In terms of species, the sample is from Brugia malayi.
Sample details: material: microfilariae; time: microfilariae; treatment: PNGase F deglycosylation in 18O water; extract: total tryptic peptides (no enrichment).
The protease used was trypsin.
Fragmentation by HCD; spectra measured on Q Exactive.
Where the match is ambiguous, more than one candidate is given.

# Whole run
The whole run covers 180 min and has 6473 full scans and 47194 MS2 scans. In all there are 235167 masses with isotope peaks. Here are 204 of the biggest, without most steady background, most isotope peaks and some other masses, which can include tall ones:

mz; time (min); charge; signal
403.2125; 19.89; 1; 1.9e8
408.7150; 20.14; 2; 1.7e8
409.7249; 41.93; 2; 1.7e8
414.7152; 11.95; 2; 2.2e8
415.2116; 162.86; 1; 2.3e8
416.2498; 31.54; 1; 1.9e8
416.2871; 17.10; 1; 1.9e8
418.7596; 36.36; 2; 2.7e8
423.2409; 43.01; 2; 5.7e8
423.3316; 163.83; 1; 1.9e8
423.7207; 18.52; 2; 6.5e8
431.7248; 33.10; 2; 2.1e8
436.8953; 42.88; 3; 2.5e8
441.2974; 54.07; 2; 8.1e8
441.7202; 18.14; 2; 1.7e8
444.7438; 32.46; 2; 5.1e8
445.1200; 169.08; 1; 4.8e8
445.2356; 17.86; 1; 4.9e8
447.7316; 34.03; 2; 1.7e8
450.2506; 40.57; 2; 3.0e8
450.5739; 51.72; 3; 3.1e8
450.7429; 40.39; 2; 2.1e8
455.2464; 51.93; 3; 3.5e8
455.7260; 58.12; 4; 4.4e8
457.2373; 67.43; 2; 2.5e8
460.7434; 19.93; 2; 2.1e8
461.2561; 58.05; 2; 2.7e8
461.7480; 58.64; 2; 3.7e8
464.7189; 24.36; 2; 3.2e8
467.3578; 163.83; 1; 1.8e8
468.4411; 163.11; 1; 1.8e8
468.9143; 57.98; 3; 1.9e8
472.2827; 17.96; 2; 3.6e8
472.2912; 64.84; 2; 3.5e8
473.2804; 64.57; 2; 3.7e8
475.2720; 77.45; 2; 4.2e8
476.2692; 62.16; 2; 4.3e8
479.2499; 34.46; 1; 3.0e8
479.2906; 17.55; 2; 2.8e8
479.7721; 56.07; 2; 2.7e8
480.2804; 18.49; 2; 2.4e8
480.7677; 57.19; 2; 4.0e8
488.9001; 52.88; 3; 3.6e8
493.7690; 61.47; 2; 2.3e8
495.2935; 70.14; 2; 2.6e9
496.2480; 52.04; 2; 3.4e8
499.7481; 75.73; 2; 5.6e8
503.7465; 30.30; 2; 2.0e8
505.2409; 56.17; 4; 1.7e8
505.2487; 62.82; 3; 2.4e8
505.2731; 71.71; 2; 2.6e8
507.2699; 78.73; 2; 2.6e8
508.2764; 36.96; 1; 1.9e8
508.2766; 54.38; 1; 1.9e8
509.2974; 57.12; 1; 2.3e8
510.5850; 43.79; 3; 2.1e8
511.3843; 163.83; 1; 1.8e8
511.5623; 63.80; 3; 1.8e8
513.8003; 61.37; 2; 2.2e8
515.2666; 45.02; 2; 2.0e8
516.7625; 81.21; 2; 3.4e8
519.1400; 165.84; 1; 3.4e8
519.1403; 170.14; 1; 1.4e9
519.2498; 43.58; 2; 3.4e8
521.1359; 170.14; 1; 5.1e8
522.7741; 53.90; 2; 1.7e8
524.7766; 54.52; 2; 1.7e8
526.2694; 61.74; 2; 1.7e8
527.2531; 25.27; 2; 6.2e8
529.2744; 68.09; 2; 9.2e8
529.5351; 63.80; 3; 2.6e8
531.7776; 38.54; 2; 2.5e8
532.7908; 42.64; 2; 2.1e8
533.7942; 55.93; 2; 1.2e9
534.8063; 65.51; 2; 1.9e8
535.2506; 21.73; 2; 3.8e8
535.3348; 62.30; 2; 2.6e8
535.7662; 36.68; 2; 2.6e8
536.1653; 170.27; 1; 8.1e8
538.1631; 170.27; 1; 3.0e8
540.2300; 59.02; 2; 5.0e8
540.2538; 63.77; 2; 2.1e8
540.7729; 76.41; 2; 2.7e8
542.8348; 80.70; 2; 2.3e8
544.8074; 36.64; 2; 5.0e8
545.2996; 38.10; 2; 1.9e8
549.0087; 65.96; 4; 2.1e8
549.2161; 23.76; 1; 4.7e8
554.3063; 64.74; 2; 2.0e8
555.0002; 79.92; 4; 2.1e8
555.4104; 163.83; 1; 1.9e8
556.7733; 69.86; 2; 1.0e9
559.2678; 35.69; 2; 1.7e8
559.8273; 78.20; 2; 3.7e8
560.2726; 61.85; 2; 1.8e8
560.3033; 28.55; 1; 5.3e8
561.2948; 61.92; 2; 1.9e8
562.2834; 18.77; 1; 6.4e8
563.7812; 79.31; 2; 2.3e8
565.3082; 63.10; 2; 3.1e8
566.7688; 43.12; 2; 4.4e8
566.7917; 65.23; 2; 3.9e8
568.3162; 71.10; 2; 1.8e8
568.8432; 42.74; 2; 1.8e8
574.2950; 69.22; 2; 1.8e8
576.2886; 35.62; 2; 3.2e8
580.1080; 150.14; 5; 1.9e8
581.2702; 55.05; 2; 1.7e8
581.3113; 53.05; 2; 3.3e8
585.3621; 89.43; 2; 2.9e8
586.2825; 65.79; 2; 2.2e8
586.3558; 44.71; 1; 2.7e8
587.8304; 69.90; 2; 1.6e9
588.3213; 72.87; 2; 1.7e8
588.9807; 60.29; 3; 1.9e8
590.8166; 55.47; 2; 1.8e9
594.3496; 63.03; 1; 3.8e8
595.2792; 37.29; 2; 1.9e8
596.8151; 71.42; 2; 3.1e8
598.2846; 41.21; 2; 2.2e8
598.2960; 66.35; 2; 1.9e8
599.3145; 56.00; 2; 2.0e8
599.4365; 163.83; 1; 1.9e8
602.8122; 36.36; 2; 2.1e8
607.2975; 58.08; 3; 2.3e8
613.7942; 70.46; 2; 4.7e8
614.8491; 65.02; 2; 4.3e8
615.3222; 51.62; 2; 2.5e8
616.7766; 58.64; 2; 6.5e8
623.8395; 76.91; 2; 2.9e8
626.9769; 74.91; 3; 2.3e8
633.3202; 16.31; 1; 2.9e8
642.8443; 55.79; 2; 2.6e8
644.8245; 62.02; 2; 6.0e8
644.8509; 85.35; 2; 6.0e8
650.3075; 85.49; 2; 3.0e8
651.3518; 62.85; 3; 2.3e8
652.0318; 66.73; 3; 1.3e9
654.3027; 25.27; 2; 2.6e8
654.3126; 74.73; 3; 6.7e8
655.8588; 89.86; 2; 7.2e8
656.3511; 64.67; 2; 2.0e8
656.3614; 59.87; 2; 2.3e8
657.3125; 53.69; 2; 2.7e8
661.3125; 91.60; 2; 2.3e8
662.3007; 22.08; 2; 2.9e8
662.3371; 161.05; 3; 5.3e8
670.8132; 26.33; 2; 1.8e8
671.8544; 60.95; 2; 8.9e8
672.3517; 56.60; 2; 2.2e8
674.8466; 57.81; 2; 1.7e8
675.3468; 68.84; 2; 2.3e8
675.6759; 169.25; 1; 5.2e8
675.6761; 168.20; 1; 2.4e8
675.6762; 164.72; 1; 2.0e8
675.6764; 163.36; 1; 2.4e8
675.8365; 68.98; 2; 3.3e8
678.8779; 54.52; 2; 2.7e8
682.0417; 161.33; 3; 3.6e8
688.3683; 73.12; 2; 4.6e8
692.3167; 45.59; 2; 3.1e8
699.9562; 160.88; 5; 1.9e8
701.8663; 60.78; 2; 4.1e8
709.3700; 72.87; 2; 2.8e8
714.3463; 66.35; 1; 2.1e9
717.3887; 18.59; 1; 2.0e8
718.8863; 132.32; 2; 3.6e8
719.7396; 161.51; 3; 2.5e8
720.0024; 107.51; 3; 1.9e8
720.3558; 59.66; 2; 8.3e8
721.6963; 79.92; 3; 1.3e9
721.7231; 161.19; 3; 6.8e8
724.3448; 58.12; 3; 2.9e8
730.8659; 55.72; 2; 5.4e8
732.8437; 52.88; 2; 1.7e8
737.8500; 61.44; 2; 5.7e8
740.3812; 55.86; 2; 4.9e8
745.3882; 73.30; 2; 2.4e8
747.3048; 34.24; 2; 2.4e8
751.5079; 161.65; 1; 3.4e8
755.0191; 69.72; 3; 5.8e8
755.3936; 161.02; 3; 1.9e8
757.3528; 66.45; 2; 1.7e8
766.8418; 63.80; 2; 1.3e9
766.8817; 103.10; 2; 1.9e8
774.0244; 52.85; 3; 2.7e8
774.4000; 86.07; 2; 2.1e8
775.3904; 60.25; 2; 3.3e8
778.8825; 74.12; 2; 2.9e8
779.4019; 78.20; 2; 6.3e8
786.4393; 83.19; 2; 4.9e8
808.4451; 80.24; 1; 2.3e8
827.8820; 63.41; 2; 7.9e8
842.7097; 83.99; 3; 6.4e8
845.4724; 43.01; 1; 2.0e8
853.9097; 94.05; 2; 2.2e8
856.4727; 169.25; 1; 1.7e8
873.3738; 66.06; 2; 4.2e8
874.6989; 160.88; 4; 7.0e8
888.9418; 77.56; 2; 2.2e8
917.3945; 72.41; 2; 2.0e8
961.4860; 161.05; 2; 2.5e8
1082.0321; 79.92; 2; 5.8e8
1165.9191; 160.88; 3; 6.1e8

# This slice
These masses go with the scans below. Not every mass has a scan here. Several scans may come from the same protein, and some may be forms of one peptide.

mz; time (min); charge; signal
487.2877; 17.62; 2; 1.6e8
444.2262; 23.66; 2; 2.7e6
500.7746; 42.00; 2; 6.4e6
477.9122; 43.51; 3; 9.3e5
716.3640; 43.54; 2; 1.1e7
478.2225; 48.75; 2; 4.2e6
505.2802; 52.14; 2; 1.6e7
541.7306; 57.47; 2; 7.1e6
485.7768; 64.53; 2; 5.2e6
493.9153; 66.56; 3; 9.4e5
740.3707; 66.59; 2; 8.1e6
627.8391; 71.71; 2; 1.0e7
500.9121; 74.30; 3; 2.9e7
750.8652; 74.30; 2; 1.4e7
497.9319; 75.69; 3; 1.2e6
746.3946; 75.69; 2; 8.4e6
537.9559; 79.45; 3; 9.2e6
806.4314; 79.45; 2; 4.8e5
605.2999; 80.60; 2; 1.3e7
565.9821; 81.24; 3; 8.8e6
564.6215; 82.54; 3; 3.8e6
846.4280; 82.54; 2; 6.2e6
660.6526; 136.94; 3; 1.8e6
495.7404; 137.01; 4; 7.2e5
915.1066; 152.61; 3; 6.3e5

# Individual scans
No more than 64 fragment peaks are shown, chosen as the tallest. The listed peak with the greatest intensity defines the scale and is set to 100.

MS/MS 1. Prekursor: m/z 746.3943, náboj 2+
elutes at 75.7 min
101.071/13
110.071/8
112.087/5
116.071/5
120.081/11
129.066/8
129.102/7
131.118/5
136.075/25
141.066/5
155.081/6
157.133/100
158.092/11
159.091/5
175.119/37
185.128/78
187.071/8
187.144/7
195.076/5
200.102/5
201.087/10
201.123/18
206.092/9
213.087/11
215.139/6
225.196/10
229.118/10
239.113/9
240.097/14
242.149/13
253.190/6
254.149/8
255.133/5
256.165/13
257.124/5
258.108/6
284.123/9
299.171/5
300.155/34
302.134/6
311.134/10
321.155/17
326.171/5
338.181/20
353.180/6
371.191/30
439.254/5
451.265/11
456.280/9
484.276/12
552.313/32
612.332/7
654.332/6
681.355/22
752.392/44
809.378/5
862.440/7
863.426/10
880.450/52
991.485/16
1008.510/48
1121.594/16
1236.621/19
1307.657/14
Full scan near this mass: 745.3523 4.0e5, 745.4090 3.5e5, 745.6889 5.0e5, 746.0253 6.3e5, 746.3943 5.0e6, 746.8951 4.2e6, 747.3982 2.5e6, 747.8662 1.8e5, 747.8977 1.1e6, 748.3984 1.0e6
Peaks accounted for: 175.119 is y1, 338.181 is y2, 451.265 is y3, 552.313 is y4, 681.355 is y5, 752.392 is y6, 880.450 is y7, 1008.510 is y8, 1121.594 is y9, 1236.621 is y10, 1307.657 is y11, 654.332 is y11^2, 185.128 is b2, 256.165 is b3, 371.191 is b4, 484.276 is b5, 612.332 is b6, 158.092 is y1-17, 321.155 is y2-17, 862.440 is y7-18, 863.426 is y7-17, 991.485 is y8-17, 353.180 is b4-18, 157.133 is a2, 456.280 is a5, 187.071 is internal-AD, 187.144 is internal-TL-28, 200.102 is internal-QA, 201.087 is internal-AE, 201.123 is internal-DL-28, 215.139 is internal-TL, 229.118 is internal-DL, 242.149 is internal-LQ, 257.124 is internal-QQ, 284.123 is internal-AET-18, 300.155 is internal-LAD, 302.134 is internal-AET, 101.071 is immonium Q, 112.087 is immonium R-17, 136.075 is immonium Y
Putative peptide: ALADLQQAETLYR
Assignment confidence: 0.99
Source protein: BMA-AMPH-1 (bma-amph-1, A0A0K0JF81)

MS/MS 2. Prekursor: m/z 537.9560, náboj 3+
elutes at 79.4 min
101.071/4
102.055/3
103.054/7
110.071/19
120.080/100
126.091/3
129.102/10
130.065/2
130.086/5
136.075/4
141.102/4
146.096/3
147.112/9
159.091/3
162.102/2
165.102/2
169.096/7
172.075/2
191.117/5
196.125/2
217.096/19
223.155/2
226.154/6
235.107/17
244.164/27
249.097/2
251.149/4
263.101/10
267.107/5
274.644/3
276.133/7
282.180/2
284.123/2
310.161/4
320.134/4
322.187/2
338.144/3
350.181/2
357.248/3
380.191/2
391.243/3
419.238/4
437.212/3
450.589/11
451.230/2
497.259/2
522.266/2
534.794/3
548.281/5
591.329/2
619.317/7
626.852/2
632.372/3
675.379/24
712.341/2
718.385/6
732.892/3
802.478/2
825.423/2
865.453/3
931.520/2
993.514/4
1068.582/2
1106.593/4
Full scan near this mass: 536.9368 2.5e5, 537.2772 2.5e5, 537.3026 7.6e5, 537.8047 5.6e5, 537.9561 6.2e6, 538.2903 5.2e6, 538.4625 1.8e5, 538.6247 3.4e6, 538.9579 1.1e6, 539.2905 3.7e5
Peaks accounted for: 147.112 is y1, 244.164 is y2, 357.248 is y3, 632.372 is y5, 802.478 is y7, 931.520 is y8, 1068.582 is y9, 534.794 is y9^2, 591.329 is y10^2, 626.852 is y11^2, 675.379 is y12^2, 450.589 is y12^3, 732.892 is y13^2, 263.101 is b2, 129.102 is y1-18, 130.086 is y1-17, 226.154 is y2-18, 235.107 is a2, 141.102 is internal-PA-28, 169.096 is internal-PA, 223.155 is internal-LH-28, 249.097 is internal-HE-18, 251.149 is internal-LH, 267.107 is internal-HE, 276.133 is internal-FQ, 282.180 is internal-PAL, 284.123 is internal-DPA, 320.134 is internal-HEA-18, 322.187 is internal-ALH, 338.144 is internal-HEA, 380.191 is internal-LHE, 419.238 is internal-PALH, 437.212 is internal-HEAV, 451.230 is internal-ALHE, 548.281 is internal-PALHE, 619.317 is internal-PALHEA, 101.071 is immonium Q, 102.055 is immonium E, 110.071 is immonium H, 120.080 is immonium F
Putative peptide: FDPALHEAVFQIPK
Assignment confidence: 0.99
Source protein: GrpE protein homolog (Bm2566, A0A0H5S2D7)

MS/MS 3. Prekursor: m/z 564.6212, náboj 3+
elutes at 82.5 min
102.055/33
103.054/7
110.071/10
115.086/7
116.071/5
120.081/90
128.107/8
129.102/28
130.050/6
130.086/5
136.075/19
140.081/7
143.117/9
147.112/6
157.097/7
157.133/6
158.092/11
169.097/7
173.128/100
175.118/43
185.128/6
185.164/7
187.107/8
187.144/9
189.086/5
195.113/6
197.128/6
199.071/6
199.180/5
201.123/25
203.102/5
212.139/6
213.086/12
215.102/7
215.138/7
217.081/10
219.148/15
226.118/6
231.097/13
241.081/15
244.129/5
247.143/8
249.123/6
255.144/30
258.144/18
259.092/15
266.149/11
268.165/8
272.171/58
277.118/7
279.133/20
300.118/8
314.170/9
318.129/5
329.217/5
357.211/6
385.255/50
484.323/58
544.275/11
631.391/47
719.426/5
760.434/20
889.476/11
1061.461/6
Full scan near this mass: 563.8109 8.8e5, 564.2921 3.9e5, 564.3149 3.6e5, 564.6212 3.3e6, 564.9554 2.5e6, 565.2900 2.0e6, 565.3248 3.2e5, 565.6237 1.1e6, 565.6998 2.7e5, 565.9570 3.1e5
Peaks accounted for: 175.118 is y1, 272.171 is y2, 385.255 is y3, 484.323 is y4, 631.391 is y5, 760.434 is y6, 889.476 is y7, 201.123 is b2, 258.144 is b3, 357.211 is b4, 1061.461 is b10, 158.092 is y1-17, 255.144 is y2-17, 173.128 is a2, 329.217 is a4, 129.102 is internal-GV-28, 157.097 is internal-GV, 169.097 is internal-VS-18, 187.107 is internal-VS, 189.086 is internal-SE-28, 199.071 is internal-SE-18, 203.102 is internal-ET-28, 213.086 is internal-ET-18, 217.081 is internal-SE, 219.148 is internal-FV-28, 226.118 is internal-GVS-18, 231.097 is internal-ET, 241.081 is internal-EE-18, 244.129 is internal-GVS, 247.143 is internal-FV, 249.123 is internal-EF-28, 259.092 is internal-EE, 277.118 is internal-EF, 300.118 is internal-SET-18, 318.129 is internal-SET, 102.055 is immonium E, 120.081 is immonium F
Putative peptide: SIGVSETEEEFVIPR
Assignment confidence: 0.99
Source protein: GrpE protein homolog (Bm2566, A0A0H5S2D7)

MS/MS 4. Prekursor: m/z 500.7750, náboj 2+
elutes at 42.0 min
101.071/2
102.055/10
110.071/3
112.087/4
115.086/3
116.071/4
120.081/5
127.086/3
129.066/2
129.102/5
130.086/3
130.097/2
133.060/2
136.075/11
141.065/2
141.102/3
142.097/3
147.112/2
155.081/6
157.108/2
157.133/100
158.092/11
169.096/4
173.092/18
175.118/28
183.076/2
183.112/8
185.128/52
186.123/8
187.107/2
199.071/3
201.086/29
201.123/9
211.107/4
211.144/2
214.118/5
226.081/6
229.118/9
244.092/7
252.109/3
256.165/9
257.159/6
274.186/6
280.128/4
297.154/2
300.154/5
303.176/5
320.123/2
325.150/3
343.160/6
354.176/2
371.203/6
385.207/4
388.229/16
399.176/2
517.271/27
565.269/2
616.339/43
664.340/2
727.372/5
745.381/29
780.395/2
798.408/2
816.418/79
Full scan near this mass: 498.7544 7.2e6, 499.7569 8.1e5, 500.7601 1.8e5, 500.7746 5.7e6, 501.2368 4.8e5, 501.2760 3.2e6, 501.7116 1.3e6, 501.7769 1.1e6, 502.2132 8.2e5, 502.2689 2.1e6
Peaks accounted for: 175.118 is y1, 274.186 is y2, 388.229 is y3, 517.271 is y4, 616.339 is y5, 745.381 is y6, 816.418 is y7, 185.128 is b2, 256.165 is b3, 385.207 is b4, 157.108 is y1-18, 158.092 is y1-17, 257.159 is y2-17, 371.203 is y3-17, 798.408 is y7-18, 157.133 is a2, 173.092 is internal-AE-28, 183.076 is internal-AE-18, 186.123 is internal-NV-28, 201.086 is internal-AE, 201.123 is internal-EV-28, 211.107 is internal-EV-18, 214.118 is internal-NV, 226.081 is internal-EN-18, 229.118 is internal-EV, 244.092 is internal-EN, 300.154 is internal-AEV, 325.150 is internal-VEN-18, 343.160 is internal-VEN, 102.055 is immonium E, 112.087 is immonium R-17
Putative peptide: ALAEVENVR
Assignment confidence: 0.99
Source protein: GrpE protein homolog (Bm2566, A0A0H5S2D7)

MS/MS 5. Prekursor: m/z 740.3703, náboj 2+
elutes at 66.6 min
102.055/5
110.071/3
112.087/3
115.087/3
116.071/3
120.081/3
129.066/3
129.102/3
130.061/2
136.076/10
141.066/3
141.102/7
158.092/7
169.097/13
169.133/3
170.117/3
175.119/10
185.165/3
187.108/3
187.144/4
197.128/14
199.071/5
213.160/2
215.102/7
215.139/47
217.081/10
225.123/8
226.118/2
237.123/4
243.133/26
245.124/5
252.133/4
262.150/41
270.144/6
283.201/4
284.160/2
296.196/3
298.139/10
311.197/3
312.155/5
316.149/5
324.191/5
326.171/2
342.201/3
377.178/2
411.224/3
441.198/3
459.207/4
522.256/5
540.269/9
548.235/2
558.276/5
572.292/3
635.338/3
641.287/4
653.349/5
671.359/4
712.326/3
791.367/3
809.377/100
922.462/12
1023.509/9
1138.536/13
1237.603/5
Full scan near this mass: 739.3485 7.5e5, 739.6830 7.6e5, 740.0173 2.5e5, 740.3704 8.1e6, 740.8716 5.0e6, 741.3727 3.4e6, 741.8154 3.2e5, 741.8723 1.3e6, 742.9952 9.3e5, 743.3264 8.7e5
Peaks accounted for: 175.119 is y1, 262.150 is y2, 377.178 is y3, 641.287 is y5, 712.326 is y6, 809.377 is y7, 922.462 is y8, 1023.509 is y9, 1138.536 is y10, 1237.603 is y11, 243.133 is b2, 342.201 is b3, 558.276 is b5, 671.359 is b6, 158.092 is y1-17, 245.124 is y2-17, 791.367 is y7-18, 225.123 is b2-18, 324.191 is b3-18, 540.269 is b5-18, 653.349 is b6-18, 102.055 is a1, 215.139 is a2, 141.102 is internal-PA-28, 169.097 is internal-PA, 185.165 is internal-LV-28, 187.108 is internal-VD-28, 199.071 is internal-DT-18, 213.160 is internal-LV, 215.102 is internal-VD, 217.081 is internal-DT, 252.133 is internal-PAT-18, 270.144 is internal-PAT, 298.139 is internal-VDT-18, 316.149 is internal-VDT, 548.235 is internal-PATYD, 112.087 is immonium R-17, 136.076 is immonium Y
Putative peptide: ELVDTLPATYDSR
Assignment confidence: 0.99
Source protein: BMA-AMPH-1 (bma-amph-1, A0A0K0JF81)

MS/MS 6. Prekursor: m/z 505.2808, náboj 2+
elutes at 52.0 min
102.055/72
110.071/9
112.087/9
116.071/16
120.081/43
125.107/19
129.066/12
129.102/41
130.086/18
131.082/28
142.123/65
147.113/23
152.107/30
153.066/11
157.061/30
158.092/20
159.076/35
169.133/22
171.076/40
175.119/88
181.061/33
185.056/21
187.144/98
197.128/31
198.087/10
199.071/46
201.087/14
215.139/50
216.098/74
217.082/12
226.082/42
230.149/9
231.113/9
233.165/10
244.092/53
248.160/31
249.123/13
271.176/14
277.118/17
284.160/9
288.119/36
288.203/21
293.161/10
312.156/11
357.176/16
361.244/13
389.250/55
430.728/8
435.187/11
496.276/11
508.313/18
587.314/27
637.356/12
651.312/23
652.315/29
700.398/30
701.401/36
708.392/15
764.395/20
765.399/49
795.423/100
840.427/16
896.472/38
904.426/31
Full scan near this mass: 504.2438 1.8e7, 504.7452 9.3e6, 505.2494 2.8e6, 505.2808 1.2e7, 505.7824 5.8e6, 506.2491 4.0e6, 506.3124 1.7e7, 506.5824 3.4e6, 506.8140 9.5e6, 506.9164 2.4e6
Peaks accounted for: 147.113 is y1, 248.160 is y2, 361.244 is y3, 508.313 is y4, 637.356 is y5, 708.392 is y6, 795.423 is y7, 896.472 is y8, 215.139 is b2, 129.102 is y1-18, 130.086 is y1-17, 230.149 is y2-18, 197.128 is b2-18, 284.160 is b3-18, 187.144 is a2, 496.276 is precursor-18^2, 288.119 is internal-SAE, 435.187 is internal-SAEF, 102.055 is immonium E, 120.081 is immonium F
Putative peptide: LTSAEFLTK
Assignment confidence: 0.99
Source protein: GrpE protein homolog (Bm2566, A0A0H5S2D7)

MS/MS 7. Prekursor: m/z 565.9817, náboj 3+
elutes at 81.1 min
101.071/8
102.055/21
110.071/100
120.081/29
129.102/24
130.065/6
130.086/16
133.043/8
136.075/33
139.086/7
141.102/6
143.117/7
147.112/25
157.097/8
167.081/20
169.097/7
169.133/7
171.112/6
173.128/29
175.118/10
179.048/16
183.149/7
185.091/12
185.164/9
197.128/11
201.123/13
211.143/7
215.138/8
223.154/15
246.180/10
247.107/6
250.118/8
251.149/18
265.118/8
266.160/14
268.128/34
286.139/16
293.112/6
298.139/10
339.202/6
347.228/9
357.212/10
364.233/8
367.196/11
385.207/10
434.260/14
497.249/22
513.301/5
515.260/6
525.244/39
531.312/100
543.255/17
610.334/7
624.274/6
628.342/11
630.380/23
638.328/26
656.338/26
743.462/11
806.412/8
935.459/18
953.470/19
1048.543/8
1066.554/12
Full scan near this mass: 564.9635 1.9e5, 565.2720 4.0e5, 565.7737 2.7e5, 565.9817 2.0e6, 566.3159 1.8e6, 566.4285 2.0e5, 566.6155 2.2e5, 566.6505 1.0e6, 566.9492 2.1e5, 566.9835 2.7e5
Peaks accounted for: 147.112 is y1, 246.180 is y2, 347.228 is y3, 434.260 is y4, 531.312 is y5, 266.160 is y5^2, 630.380 is y6, 743.462 is y7, 293.112 is b2, 543.255 is b4, 656.338 is b5, 953.470 is b8, 1066.554 is b9, 129.102 is y1-18, 130.086 is y1-17, 513.301 is y5-18, 525.244 is b4-18, 638.328 is b5-18, 806.412 is b7-18, 935.459 is b8-18, 1048.543 is b9-18, 102.055 is a1, 265.118 is a2, 515.260 is a4, 628.342 is a5, 141.102 is internal-PA-28, 157.097 is internal-PS-28, 167.081 is internal-PS-18, 169.097 is internal-PA, 169.133 is internal-VP-28, 173.128 is internal-TV-28, 183.149 is internal-LP-28, 185.091 is internal-PS, 197.128 is internal-VP, 201.123 is internal-TV, 211.143 is internal-LP, 223.154 is internal-LH-28, 251.149 is internal-LH, 268.128 is internal-PST-18, 286.139 is internal-PST, 298.139 is internal-PAE, 364.233 is internal-LHL, 385.207 is internal-VPST, 110.071 is immonium H, 136.075 is immonium Y
Putative peptide: EYLHLPAEIVPSTVK
Assignment confidence: 0.99
Source protein: 40S ribosomal protein S10, putative (bma-rps-10, A0A0K0J8D0)

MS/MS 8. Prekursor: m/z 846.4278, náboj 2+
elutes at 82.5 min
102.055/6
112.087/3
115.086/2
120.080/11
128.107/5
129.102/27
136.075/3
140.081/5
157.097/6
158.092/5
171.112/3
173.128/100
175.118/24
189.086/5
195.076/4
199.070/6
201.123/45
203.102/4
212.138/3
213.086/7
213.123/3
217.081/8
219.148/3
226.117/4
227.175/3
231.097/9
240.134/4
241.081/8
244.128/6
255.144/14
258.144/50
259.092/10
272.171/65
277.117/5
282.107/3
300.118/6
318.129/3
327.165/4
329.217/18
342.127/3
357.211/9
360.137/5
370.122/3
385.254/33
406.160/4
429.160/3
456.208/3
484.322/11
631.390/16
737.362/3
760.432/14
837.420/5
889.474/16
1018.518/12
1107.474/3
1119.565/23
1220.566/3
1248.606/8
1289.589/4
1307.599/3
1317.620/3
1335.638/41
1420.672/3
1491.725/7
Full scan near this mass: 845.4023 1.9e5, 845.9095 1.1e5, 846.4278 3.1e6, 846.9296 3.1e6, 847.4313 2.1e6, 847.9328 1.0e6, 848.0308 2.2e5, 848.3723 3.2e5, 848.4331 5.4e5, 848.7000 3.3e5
The same neutral mass as scan 3, in a different charge state and at about the same time. Recurring here: that scan's b4, y1, y2, y3, y4, y5, y6 and y7.
Peaks accounted for: 175.118 is y1, 272.171 is y2, 385.254 is y3, 484.322 is y4, 631.390 is y5, 760.432 is y6, 889.474 is y7, 1018.518 is y8, 1119.565 is y9, 1248.606 is y10, 1335.638 is y11, 1491.725 is y13, 201.123 is b2, 258.144 is b3, 357.211 is b4, 1307.599 is b12, 1420.672 is b13, 158.092 is y1-17, 255.144 is y2-17, 1317.620 is y11-18, 737.362 is y13-18^2, 240.134 is b3-18, 1289.589 is b12-18, 173.128 is a2, 329.217 is a4, 837.420 is precursor-18^2, 129.102 is internal-GV-28, 157.097 is internal-GV, 171.112 is internal-IG, 189.086 is internal-SE-28, 199.070 is internal-SE-18, 203.102 is internal-ET-28, 213.086 is internal-ET-18, 217.081 is internal-SE, 226.117 is internal-GVS-18, 231.097 is internal-ET, 241.081 is internal-EE-18, 244.128 is internal-GVS, 259.092 is internal-EE, 277.117 is internal-EF, 300.118 is internal-SET-18, 318.129 is internal-SET, 342.127 is internal-ETE-18, 360.137 is internal-ETE, 406.160 is internal-EEF, 102.055 is immonium E, 112.087 is immonium R-17, 120.080 is immonium F
Putative peptide: SIGVSETEEEFVIPR
Assignment confidence: 0.99
Source protein: GrpE protein homolog (Bm2566, A0A0H5S2D7)

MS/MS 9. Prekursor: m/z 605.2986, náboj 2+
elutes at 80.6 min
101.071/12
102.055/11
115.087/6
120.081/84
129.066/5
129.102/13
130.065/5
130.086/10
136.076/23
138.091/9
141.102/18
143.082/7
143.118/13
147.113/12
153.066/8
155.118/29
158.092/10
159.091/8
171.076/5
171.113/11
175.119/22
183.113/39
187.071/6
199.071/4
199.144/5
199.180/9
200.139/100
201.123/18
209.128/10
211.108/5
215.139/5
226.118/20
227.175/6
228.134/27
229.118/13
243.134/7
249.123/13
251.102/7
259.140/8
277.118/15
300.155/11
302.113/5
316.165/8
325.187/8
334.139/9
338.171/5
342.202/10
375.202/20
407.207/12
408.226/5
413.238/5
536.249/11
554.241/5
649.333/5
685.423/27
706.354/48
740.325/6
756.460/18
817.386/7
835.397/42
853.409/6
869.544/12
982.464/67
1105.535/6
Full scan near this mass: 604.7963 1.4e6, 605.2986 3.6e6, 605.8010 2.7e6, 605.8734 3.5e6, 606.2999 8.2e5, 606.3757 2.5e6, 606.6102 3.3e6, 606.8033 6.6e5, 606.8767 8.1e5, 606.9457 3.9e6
Peaks accounted for: 175.119 is y1, 407.207 is y3, 536.249 is y4, 649.333 is y5, 706.354 is y6, 835.397 is y7, 982.464 is y8, 228.134 is b2, 375.202 is b3, 158.092 is y1-17, 259.140 is y2-17, 316.165 is y5-18^2, 817.386 is y7-18, 211.108 is b2-17, 200.139 is a2, 143.118 is internal-GL-28, 171.113 is internal-GL, 187.071 is internal-EG, 215.139 is internal-LE-28, 243.134 is internal-LE, 249.123 is internal-FE-28, 277.118 is internal-FE, 300.155 is internal-EGL, 334.139 is internal-FEG, 102.055 is immonium E, 120.081 is immonium F
Putative peptide: NLFEGLEMTR
Assignment confidence: 0.99
Source protein: GrpE protein homolog (Bm2566, A0A0H5S2D7)
Probable co-eluting peptide: LDILAPQVTIK, 2+, precursor 605.87. Ions: 147.113 is y1, 229.118 is b2, 342.202 is b3, 685.423 is y6, 756.460 is y7, 869.544 is y8

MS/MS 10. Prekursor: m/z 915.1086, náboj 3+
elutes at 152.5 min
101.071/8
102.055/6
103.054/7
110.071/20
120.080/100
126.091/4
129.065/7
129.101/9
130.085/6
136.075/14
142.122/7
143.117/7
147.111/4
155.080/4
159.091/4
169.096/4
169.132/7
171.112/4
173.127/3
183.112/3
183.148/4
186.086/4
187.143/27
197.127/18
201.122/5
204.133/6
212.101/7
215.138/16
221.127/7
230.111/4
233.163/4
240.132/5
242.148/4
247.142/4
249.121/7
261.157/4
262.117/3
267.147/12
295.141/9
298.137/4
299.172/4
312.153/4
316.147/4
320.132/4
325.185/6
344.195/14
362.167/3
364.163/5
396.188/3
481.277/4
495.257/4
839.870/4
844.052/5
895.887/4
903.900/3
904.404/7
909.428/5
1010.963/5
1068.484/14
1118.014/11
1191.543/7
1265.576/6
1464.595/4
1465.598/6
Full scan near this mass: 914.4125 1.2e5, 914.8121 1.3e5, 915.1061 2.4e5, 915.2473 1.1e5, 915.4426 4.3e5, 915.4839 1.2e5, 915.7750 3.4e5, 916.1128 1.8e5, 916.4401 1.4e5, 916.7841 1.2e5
Peaks accounted for: 147.111 is y1, 204.133 is y2, 364.163 is y3, 1464.595 is y13, 839.870 is y15^2, 903.900 is y16^2, 1010.963 is y18^2, 1068.484 is y19^2, 1118.014 is y20^2, 1191.543 is y21^2, 215.138 is b2, 129.101 is y1-18, 130.085 is y1-17, 197.127 is b2-18, 344.195 is b3-18, 187.143 is a2, 909.428 is precursor-17^3, 186.086 is internal-NA, 212.101 is internal-QT-18, 221.127 is internal-TF-28, 230.111 is internal-QT, 233.163 is internal-IF-28, 242.148 is internal-LQ, 247.142 is internal-FV, 249.121 is internal-TF, 261.157 is internal-IF, 262.117 is internal-FN, 267.147 is internal-FF-28, 295.141 is internal-FF, 298.137 is internal-VDT-18, 316.147 is internal-VDT, 362.167 is internal-FVD, 396.188 is internal-TFF, 495.257 is internal-TFFV, 101.071 is immonium Q, 102.055 is immonium E, 110.071 is immonium H, 120.080 is immonium F, 904.404 is y16^2 iso1, 1465.598 is y13 iso1
Putative peptide: ITFFVDTLQTIFNAESTNHAEC[+57.0215]GK
Assignment confidence: 0.90
Source protein: BMA-AMPH-1 (bma-amph-1, A0A0K0JF81)

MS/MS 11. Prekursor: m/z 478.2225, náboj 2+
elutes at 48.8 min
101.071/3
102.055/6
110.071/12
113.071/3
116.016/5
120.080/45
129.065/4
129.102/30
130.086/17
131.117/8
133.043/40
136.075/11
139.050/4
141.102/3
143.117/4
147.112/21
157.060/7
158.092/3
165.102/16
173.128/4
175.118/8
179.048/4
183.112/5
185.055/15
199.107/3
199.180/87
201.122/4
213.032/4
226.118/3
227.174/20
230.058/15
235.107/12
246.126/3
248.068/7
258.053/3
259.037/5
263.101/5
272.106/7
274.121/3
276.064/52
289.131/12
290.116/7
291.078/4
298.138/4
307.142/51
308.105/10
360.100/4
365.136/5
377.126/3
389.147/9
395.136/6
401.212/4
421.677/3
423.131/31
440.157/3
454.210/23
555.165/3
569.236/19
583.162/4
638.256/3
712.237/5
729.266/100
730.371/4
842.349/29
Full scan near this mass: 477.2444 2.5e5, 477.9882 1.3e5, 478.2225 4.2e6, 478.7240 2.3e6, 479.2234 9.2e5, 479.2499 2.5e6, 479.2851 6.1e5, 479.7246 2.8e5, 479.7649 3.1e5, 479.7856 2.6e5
Peaks accounted for: 147.112 is y1, 307.142 is y2, 454.210 is y3, 569.236 is y4, 729.266 is y5, 365.136 is y5^2, 842.349 is y6, 421.677 is y6^2, 227.174 is b2, 129.102 is y1-18, 130.086 is y1-17, 289.131 is y2-18, 290.116 is y2-17, 712.237 is y5-17, 199.180 is a2, 235.107 is internal-DF-28, 246.126 is internal-LC[+57.0215]-28, 248.068 is internal-C[+57.0215]D-28, 263.101 is internal-DF, 274.121 is internal-LC[+57.0215], 276.064 is internal-C[+57.0215]D, 308.105 is internal-FC[+57.0215], 389.147 is internal-LC[+57.0215]D, 423.131 is internal-C[+57.0215]DF, 583.162 is internal-C[+57.0215]DFC[+57.0215], 120.080 is immonium F, 133.043 is immonium C(cam)
Putative peptide: LLC[+57.0215]DFC[+57.0215]K
Assignment confidence: 0.98
Source protein: Bm6331 (Bm6331, A0A4E9F2S4)

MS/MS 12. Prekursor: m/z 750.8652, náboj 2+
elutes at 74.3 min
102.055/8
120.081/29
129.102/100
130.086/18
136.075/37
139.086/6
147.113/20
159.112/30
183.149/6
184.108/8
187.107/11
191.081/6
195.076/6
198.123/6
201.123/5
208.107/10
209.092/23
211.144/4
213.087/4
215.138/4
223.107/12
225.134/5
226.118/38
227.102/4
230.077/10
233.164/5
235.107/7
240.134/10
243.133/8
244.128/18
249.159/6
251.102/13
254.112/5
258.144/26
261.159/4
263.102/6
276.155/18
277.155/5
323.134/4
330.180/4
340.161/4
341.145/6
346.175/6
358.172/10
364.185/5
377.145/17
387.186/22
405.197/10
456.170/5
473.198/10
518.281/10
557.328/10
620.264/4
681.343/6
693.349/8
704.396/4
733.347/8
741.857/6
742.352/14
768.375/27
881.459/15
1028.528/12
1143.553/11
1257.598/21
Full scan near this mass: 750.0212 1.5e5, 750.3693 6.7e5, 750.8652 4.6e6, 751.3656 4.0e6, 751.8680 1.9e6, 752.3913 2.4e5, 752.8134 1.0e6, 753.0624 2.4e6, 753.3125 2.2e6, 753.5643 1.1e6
Peaks accounted for: 147.113 is y1, 276.155 is y2, 405.197 is y3, 518.281 is y4, 681.343 is y5, 768.375 is y6, 881.459 is y7, 1028.528 is y8, 1143.553 is y9, 1257.598 is y10, 693.349 is y11^2, 244.128 is b2, 358.172 is b3, 473.198 is b4, 620.264 is b5, 733.347 is b6, 129.102 is y1-18, 130.086 is y1-17, 258.144 is y2-18, 387.186 is y3-18, 226.118 is b2-18, 227.102 is b2-17, 340.161 is b3-18, 341.145 is b3-17, 456.170 is b4-17, 330.180 is a3, 741.857 is precursor-18^2, 742.352 is precursor-17^2, 201.123 is internal-IS, 215.138 is internal-IE-28, 223.107 is internal-SY-28, 230.077 is internal-ND, 233.164 is internal-FI-28, 235.107 is internal-DF-28, 243.133 is internal-IE, 249.159 is internal-YI-28, 251.102 is internal-SY, 261.159 is internal-FI, 263.102 is internal-DF, 277.155 is internal-YI, 346.175 is internal-ISY-18, 364.185 is internal-ISY, 377.145 is internal-NDF, 102.055 is immonium E, 120.081 is immonium F, 136.075 is immonium Y
Putative peptide: DKNDFISYIEEK
Assignment confidence: 0.99
Source protein: Thioredoxin-related transmembrane protein 1 (bma-dpy-11, A0A0H5SEG0)

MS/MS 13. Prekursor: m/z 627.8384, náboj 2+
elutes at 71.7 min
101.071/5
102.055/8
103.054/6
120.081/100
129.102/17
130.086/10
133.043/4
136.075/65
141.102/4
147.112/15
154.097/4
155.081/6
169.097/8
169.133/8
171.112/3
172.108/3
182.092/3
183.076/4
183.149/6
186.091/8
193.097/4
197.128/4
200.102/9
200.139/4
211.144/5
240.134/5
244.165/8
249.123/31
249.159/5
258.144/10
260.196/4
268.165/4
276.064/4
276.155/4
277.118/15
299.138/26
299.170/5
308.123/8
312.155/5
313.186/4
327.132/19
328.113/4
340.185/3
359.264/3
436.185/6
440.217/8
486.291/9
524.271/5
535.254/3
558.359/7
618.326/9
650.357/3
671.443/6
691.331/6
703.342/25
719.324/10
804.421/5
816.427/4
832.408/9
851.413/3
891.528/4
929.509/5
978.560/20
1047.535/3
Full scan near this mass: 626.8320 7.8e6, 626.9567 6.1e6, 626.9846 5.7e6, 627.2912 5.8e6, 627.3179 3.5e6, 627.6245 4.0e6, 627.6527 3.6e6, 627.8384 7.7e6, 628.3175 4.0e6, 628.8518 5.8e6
Peaks accounted for: 147.112 is y1, 260.196 is y2, 359.264 is y3, 558.359 is y5, 671.443 is y6, 891.528 is y8, 978.560 is y9, 277.118 is b2, 129.102 is y1-18, 130.086 is y1-17, 249.123 is a2, 172.108 is internal-AQ-28, 200.102 is internal-AQ, 299.170 is internal-AQV, 308.123 is internal-SGY, 313.186 is internal-IAQ, 101.071 is immonium Q, 102.055 is immonium E, 120.081 is immonium F, 136.075 is immonium Y
Putative peptide: FESGYIAQVIK
Assignment confidence: 0.99
Source protein: GrpE protein homolog (Bm2566, A0A0H5S2D7)

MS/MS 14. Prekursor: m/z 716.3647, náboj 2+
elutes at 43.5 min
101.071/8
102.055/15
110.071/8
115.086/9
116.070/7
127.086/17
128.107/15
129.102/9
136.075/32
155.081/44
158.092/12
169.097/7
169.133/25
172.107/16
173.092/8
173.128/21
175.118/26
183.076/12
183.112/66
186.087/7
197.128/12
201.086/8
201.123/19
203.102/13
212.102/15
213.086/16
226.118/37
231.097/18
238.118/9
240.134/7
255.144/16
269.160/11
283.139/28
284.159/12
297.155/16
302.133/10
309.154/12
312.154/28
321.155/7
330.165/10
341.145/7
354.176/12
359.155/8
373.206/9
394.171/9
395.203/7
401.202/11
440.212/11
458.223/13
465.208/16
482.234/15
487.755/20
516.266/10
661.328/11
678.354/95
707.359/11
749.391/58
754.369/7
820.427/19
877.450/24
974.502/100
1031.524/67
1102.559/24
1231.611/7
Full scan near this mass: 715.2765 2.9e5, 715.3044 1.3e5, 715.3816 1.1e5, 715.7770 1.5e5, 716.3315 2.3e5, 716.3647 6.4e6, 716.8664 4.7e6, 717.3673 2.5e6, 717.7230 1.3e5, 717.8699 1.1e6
Peaks accounted for: 175.118 is y1, 395.203 is y3, 482.234 is y4, 678.354 is y6, 749.391 is y7, 820.427 is y8, 877.450 is y9, 974.502 is y10, 487.755 is y10^2, 1031.524 is y11, 516.266 is y11^2, 1102.559 is y12, 1231.611 is y13, 201.123 is b2, 330.165 is b3, 401.202 is b4, 458.223 is b5, 754.369 is b9, 158.092 is y1-17, 321.155 is y2-17, 465.208 is y4-17, 661.328 is y6-17, 183.112 is b2-18, 312.154 is b3-18, 440.212 is b5-18, 173.128 is a2, 373.206 is a4, 707.359 is precursor-18^2, 127.086 is internal-GP-28, 155.081 is internal-GP, 169.097 is internal-AP, 169.133 is internal-PV-28, 173.092 is internal-EA-28, 183.076 is internal-EA-18, 197.128 is internal-PV, 201.086 is internal-EA, 203.102 is internal-TE-28, 212.102 is internal-GPG, 213.086 is internal-TE-18, 226.118 is internal-AGP, 231.097 is internal-TE, 240.134 is internal-AAP, 283.139 is internal-AGPG, 284.159 is internal-PVS, 297.155 is internal-PGAA, 302.133 is internal-TEA, 359.155 is internal-TEAG, 102.055 is immonium E, 136.075 is immonium Y
Putative peptide: VTEAGPGAAPVSGYR
Assignment confidence: 0.99
Source protein: 40S ribosomal protein S10, putative (bma-rps-10, A0A0K0J8D0)

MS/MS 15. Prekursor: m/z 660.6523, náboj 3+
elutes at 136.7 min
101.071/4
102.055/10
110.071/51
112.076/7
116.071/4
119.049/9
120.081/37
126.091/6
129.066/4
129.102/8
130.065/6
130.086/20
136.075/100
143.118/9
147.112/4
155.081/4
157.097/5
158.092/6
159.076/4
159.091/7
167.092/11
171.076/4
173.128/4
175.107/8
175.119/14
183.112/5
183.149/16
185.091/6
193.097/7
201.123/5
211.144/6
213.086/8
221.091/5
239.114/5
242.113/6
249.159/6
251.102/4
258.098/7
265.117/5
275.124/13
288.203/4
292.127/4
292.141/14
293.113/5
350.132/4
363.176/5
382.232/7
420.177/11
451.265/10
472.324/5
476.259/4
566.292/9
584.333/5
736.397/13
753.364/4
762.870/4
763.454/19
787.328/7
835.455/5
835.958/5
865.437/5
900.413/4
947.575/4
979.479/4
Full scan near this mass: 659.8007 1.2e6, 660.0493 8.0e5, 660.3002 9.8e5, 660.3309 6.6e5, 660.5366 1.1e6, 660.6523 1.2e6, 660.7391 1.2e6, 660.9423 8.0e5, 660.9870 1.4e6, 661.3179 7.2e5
Peaks accounted for: 175.119 is y1, 288.203 is y2, 451.265 is y3, 566.292 is y4, 736.397 is y6, 865.437 is y7, 979.479 is y8, 275.124 is b2, 787.328 is b5, 900.413 is b6, 158.092 is y1-17, 762.870 is y12-18^2, 420.177 is b3-18, 102.055 is immonium E, 110.071 is immonium H, 136.075 is immonium Y, 159.091 is immonium W
Putative peptide: HHYWYLTNEGIDYLR
Assignment confidence: 0.99
Source protein: 40S ribosomal protein S10, putative (bma-rps-10, A0A0K0J8D0)

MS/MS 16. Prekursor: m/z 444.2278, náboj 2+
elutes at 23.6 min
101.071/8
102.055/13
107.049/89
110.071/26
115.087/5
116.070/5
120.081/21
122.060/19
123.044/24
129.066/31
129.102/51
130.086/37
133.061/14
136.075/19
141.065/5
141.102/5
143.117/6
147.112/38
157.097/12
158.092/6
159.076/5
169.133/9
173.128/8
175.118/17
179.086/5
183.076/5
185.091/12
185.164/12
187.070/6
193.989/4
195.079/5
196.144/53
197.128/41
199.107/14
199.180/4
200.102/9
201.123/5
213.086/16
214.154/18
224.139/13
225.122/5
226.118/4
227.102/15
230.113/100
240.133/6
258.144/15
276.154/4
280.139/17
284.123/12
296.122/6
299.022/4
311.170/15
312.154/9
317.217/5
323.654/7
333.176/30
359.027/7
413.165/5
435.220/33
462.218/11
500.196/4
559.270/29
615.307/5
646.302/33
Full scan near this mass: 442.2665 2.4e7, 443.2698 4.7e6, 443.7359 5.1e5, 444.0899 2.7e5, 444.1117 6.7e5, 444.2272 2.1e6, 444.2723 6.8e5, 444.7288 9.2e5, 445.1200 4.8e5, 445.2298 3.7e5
Peaks accounted for: 147.112 is y1, 276.154 is y2, 333.176 is y3, 462.218 is y4, 559.270 is y5, 280.139 is y5^2, 646.302 is y6, 323.654 is y6^2, 129.102 is y1-18, 130.086 is y1-17, 258.144 is y2-18, 224.139 is b2-18, 225.122 is b2-17, 311.170 is b3-18, 312.154 is b3-17, 101.071 is a1, 214.154 is a2, 435.220 is precursor-18^2, 284.123 is internal-PEG, 413.165 is internal-PEGE, 102.055 is immonium E
Putative peptide: QISPEGEK
Assignment confidence: 0.99
Source protein: GrpE protein homolog (Bm2566, A0A0H5S2D7)

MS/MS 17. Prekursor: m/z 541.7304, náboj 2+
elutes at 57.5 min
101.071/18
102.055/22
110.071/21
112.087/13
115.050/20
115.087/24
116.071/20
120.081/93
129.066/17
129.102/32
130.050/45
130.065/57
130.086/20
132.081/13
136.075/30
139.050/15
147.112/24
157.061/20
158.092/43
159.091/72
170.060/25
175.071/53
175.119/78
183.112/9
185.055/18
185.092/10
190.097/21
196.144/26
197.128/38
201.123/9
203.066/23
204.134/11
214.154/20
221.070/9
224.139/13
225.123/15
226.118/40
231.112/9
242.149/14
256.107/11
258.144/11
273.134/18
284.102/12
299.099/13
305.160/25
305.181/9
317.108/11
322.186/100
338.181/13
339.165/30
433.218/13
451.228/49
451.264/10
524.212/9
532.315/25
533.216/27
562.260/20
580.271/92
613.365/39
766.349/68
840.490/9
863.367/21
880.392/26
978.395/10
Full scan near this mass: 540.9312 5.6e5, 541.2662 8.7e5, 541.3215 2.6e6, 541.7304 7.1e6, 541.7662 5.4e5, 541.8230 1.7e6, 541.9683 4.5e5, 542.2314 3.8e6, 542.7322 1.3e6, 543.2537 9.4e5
Peaks accounted for: 175.119 is y1, 322.186 is y2, 451.228 is y3, 580.271 is y4, 766.349 is y5, 880.392 is y6, 203.066 is b2, 317.108 is b3, 158.092 is y1-17, 305.160 is y2-17, 433.218 is y3-18, 562.260 is y4-18, 863.367 is y6-17, 185.055 is b2-18, 299.099 is b3-18, 175.071 is a2, 533.216 is precursor-17^2, 102.055 is immonium E, 112.087 is immonium R-17, 120.081 is immonium F, 159.091 is immonium W
Putative peptide: DSNWEEFR
Assignment confidence: 0.99
Source protein: Bm6331 (Bm6331, A0A4E9F2S4)

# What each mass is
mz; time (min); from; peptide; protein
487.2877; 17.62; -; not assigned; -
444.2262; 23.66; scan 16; QISPEGEK; GrpE protein homolog (A0A0H5S2D7)
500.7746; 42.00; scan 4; ALAEVENVR; GrpE protein homolog (A0A0H5S2D7)
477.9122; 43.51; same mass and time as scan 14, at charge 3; VTEAGPGAAPVSGYR; bma-rps-10
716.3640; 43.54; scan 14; VTEAGPGAAPVSGYR; bma-rps-10
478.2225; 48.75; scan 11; LLC[+57.0215]DFC[+57.0215]K; Bm6331 (A0A4E9F2S4)
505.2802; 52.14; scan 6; LTSAEFLTK; GrpE protein homolog (A0A0H5S2D7)
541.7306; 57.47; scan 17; DSNWEEFR; Bm6331 (A0A4E9F2S4)
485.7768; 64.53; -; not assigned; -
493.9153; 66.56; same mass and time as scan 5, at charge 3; ELVDTLPATYDSR; bma-amph-1
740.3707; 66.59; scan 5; ELVDTLPATYDSR; bma-amph-1
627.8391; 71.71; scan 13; FESGYIAQVIK; GrpE protein homolog (A0A0H5S2D7)
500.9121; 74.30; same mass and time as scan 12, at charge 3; DKNDFISYIEEK; bma-dpy-11
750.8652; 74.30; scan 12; DKNDFISYIEEK; bma-dpy-11
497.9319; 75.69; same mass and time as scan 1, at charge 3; ALADLQQAETLYR; bma-amph-1
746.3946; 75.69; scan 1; ALADLQQAETLYR; bma-amph-1
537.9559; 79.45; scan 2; FDPALHEAVFQIPK; GrpE protein homolog (A0A0H5S2D7)
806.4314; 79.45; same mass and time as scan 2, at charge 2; FDPALHEAVFQIPK; GrpE protein homolog (A0A0H5S2D7)
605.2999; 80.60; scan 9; NLFEGLEMTR; GrpE protein homolog (A0A0H5S2D7)
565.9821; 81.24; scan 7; EYLHLPAEIVPSTVK; bma-rps-10
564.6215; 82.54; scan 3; SIGVSETEEEFVIPR; GrpE protein homolog (A0A0H5S2D7)
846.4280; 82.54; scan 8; SIGVSETEEEFVIPR; GrpE protein homolog (A0A0H5S2D7)
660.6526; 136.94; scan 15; HHYWYLTNEGIDYLR; bma-rps-10
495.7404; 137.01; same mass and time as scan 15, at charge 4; HHYWYLTNEGIDYLR; bma-rps-10
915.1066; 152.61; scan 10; ITFFVDTLQTIFNAESTNHAEC[+57.0215]GK; bma-amph-1

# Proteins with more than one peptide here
- Scans 1, 5 and 10: 3 peptides of BMA-AMPH-1 (bma-amph-1, A0A0K0JF81). These scans cover residues 167-179 and 184-220 of its 461 residues.
- Scans 2, 3, 4, 6, 8, 9, 13 and 16: 7 peptides of GrpE protein homolog (Bm2566, A0A0H5S2D7). These scans cover residues 69-77, 81-95, 122-130, 179-188, 202-223 and 228-238 of its 257 residues.
- Scans 7, 14 and 15: 3 peptides of 40S ribosomal protein S10, putative (bma-rps-10, A0A0K0J8D0). These scans cover residues 64-93 and 125-139 of its 150 residues.
- Scans 11 and 17: 2 peptides of Bm6331 (Bm6331, A0A4E9F2S4). These scans cover residues 283-289 and 301-308 of its 400 residues.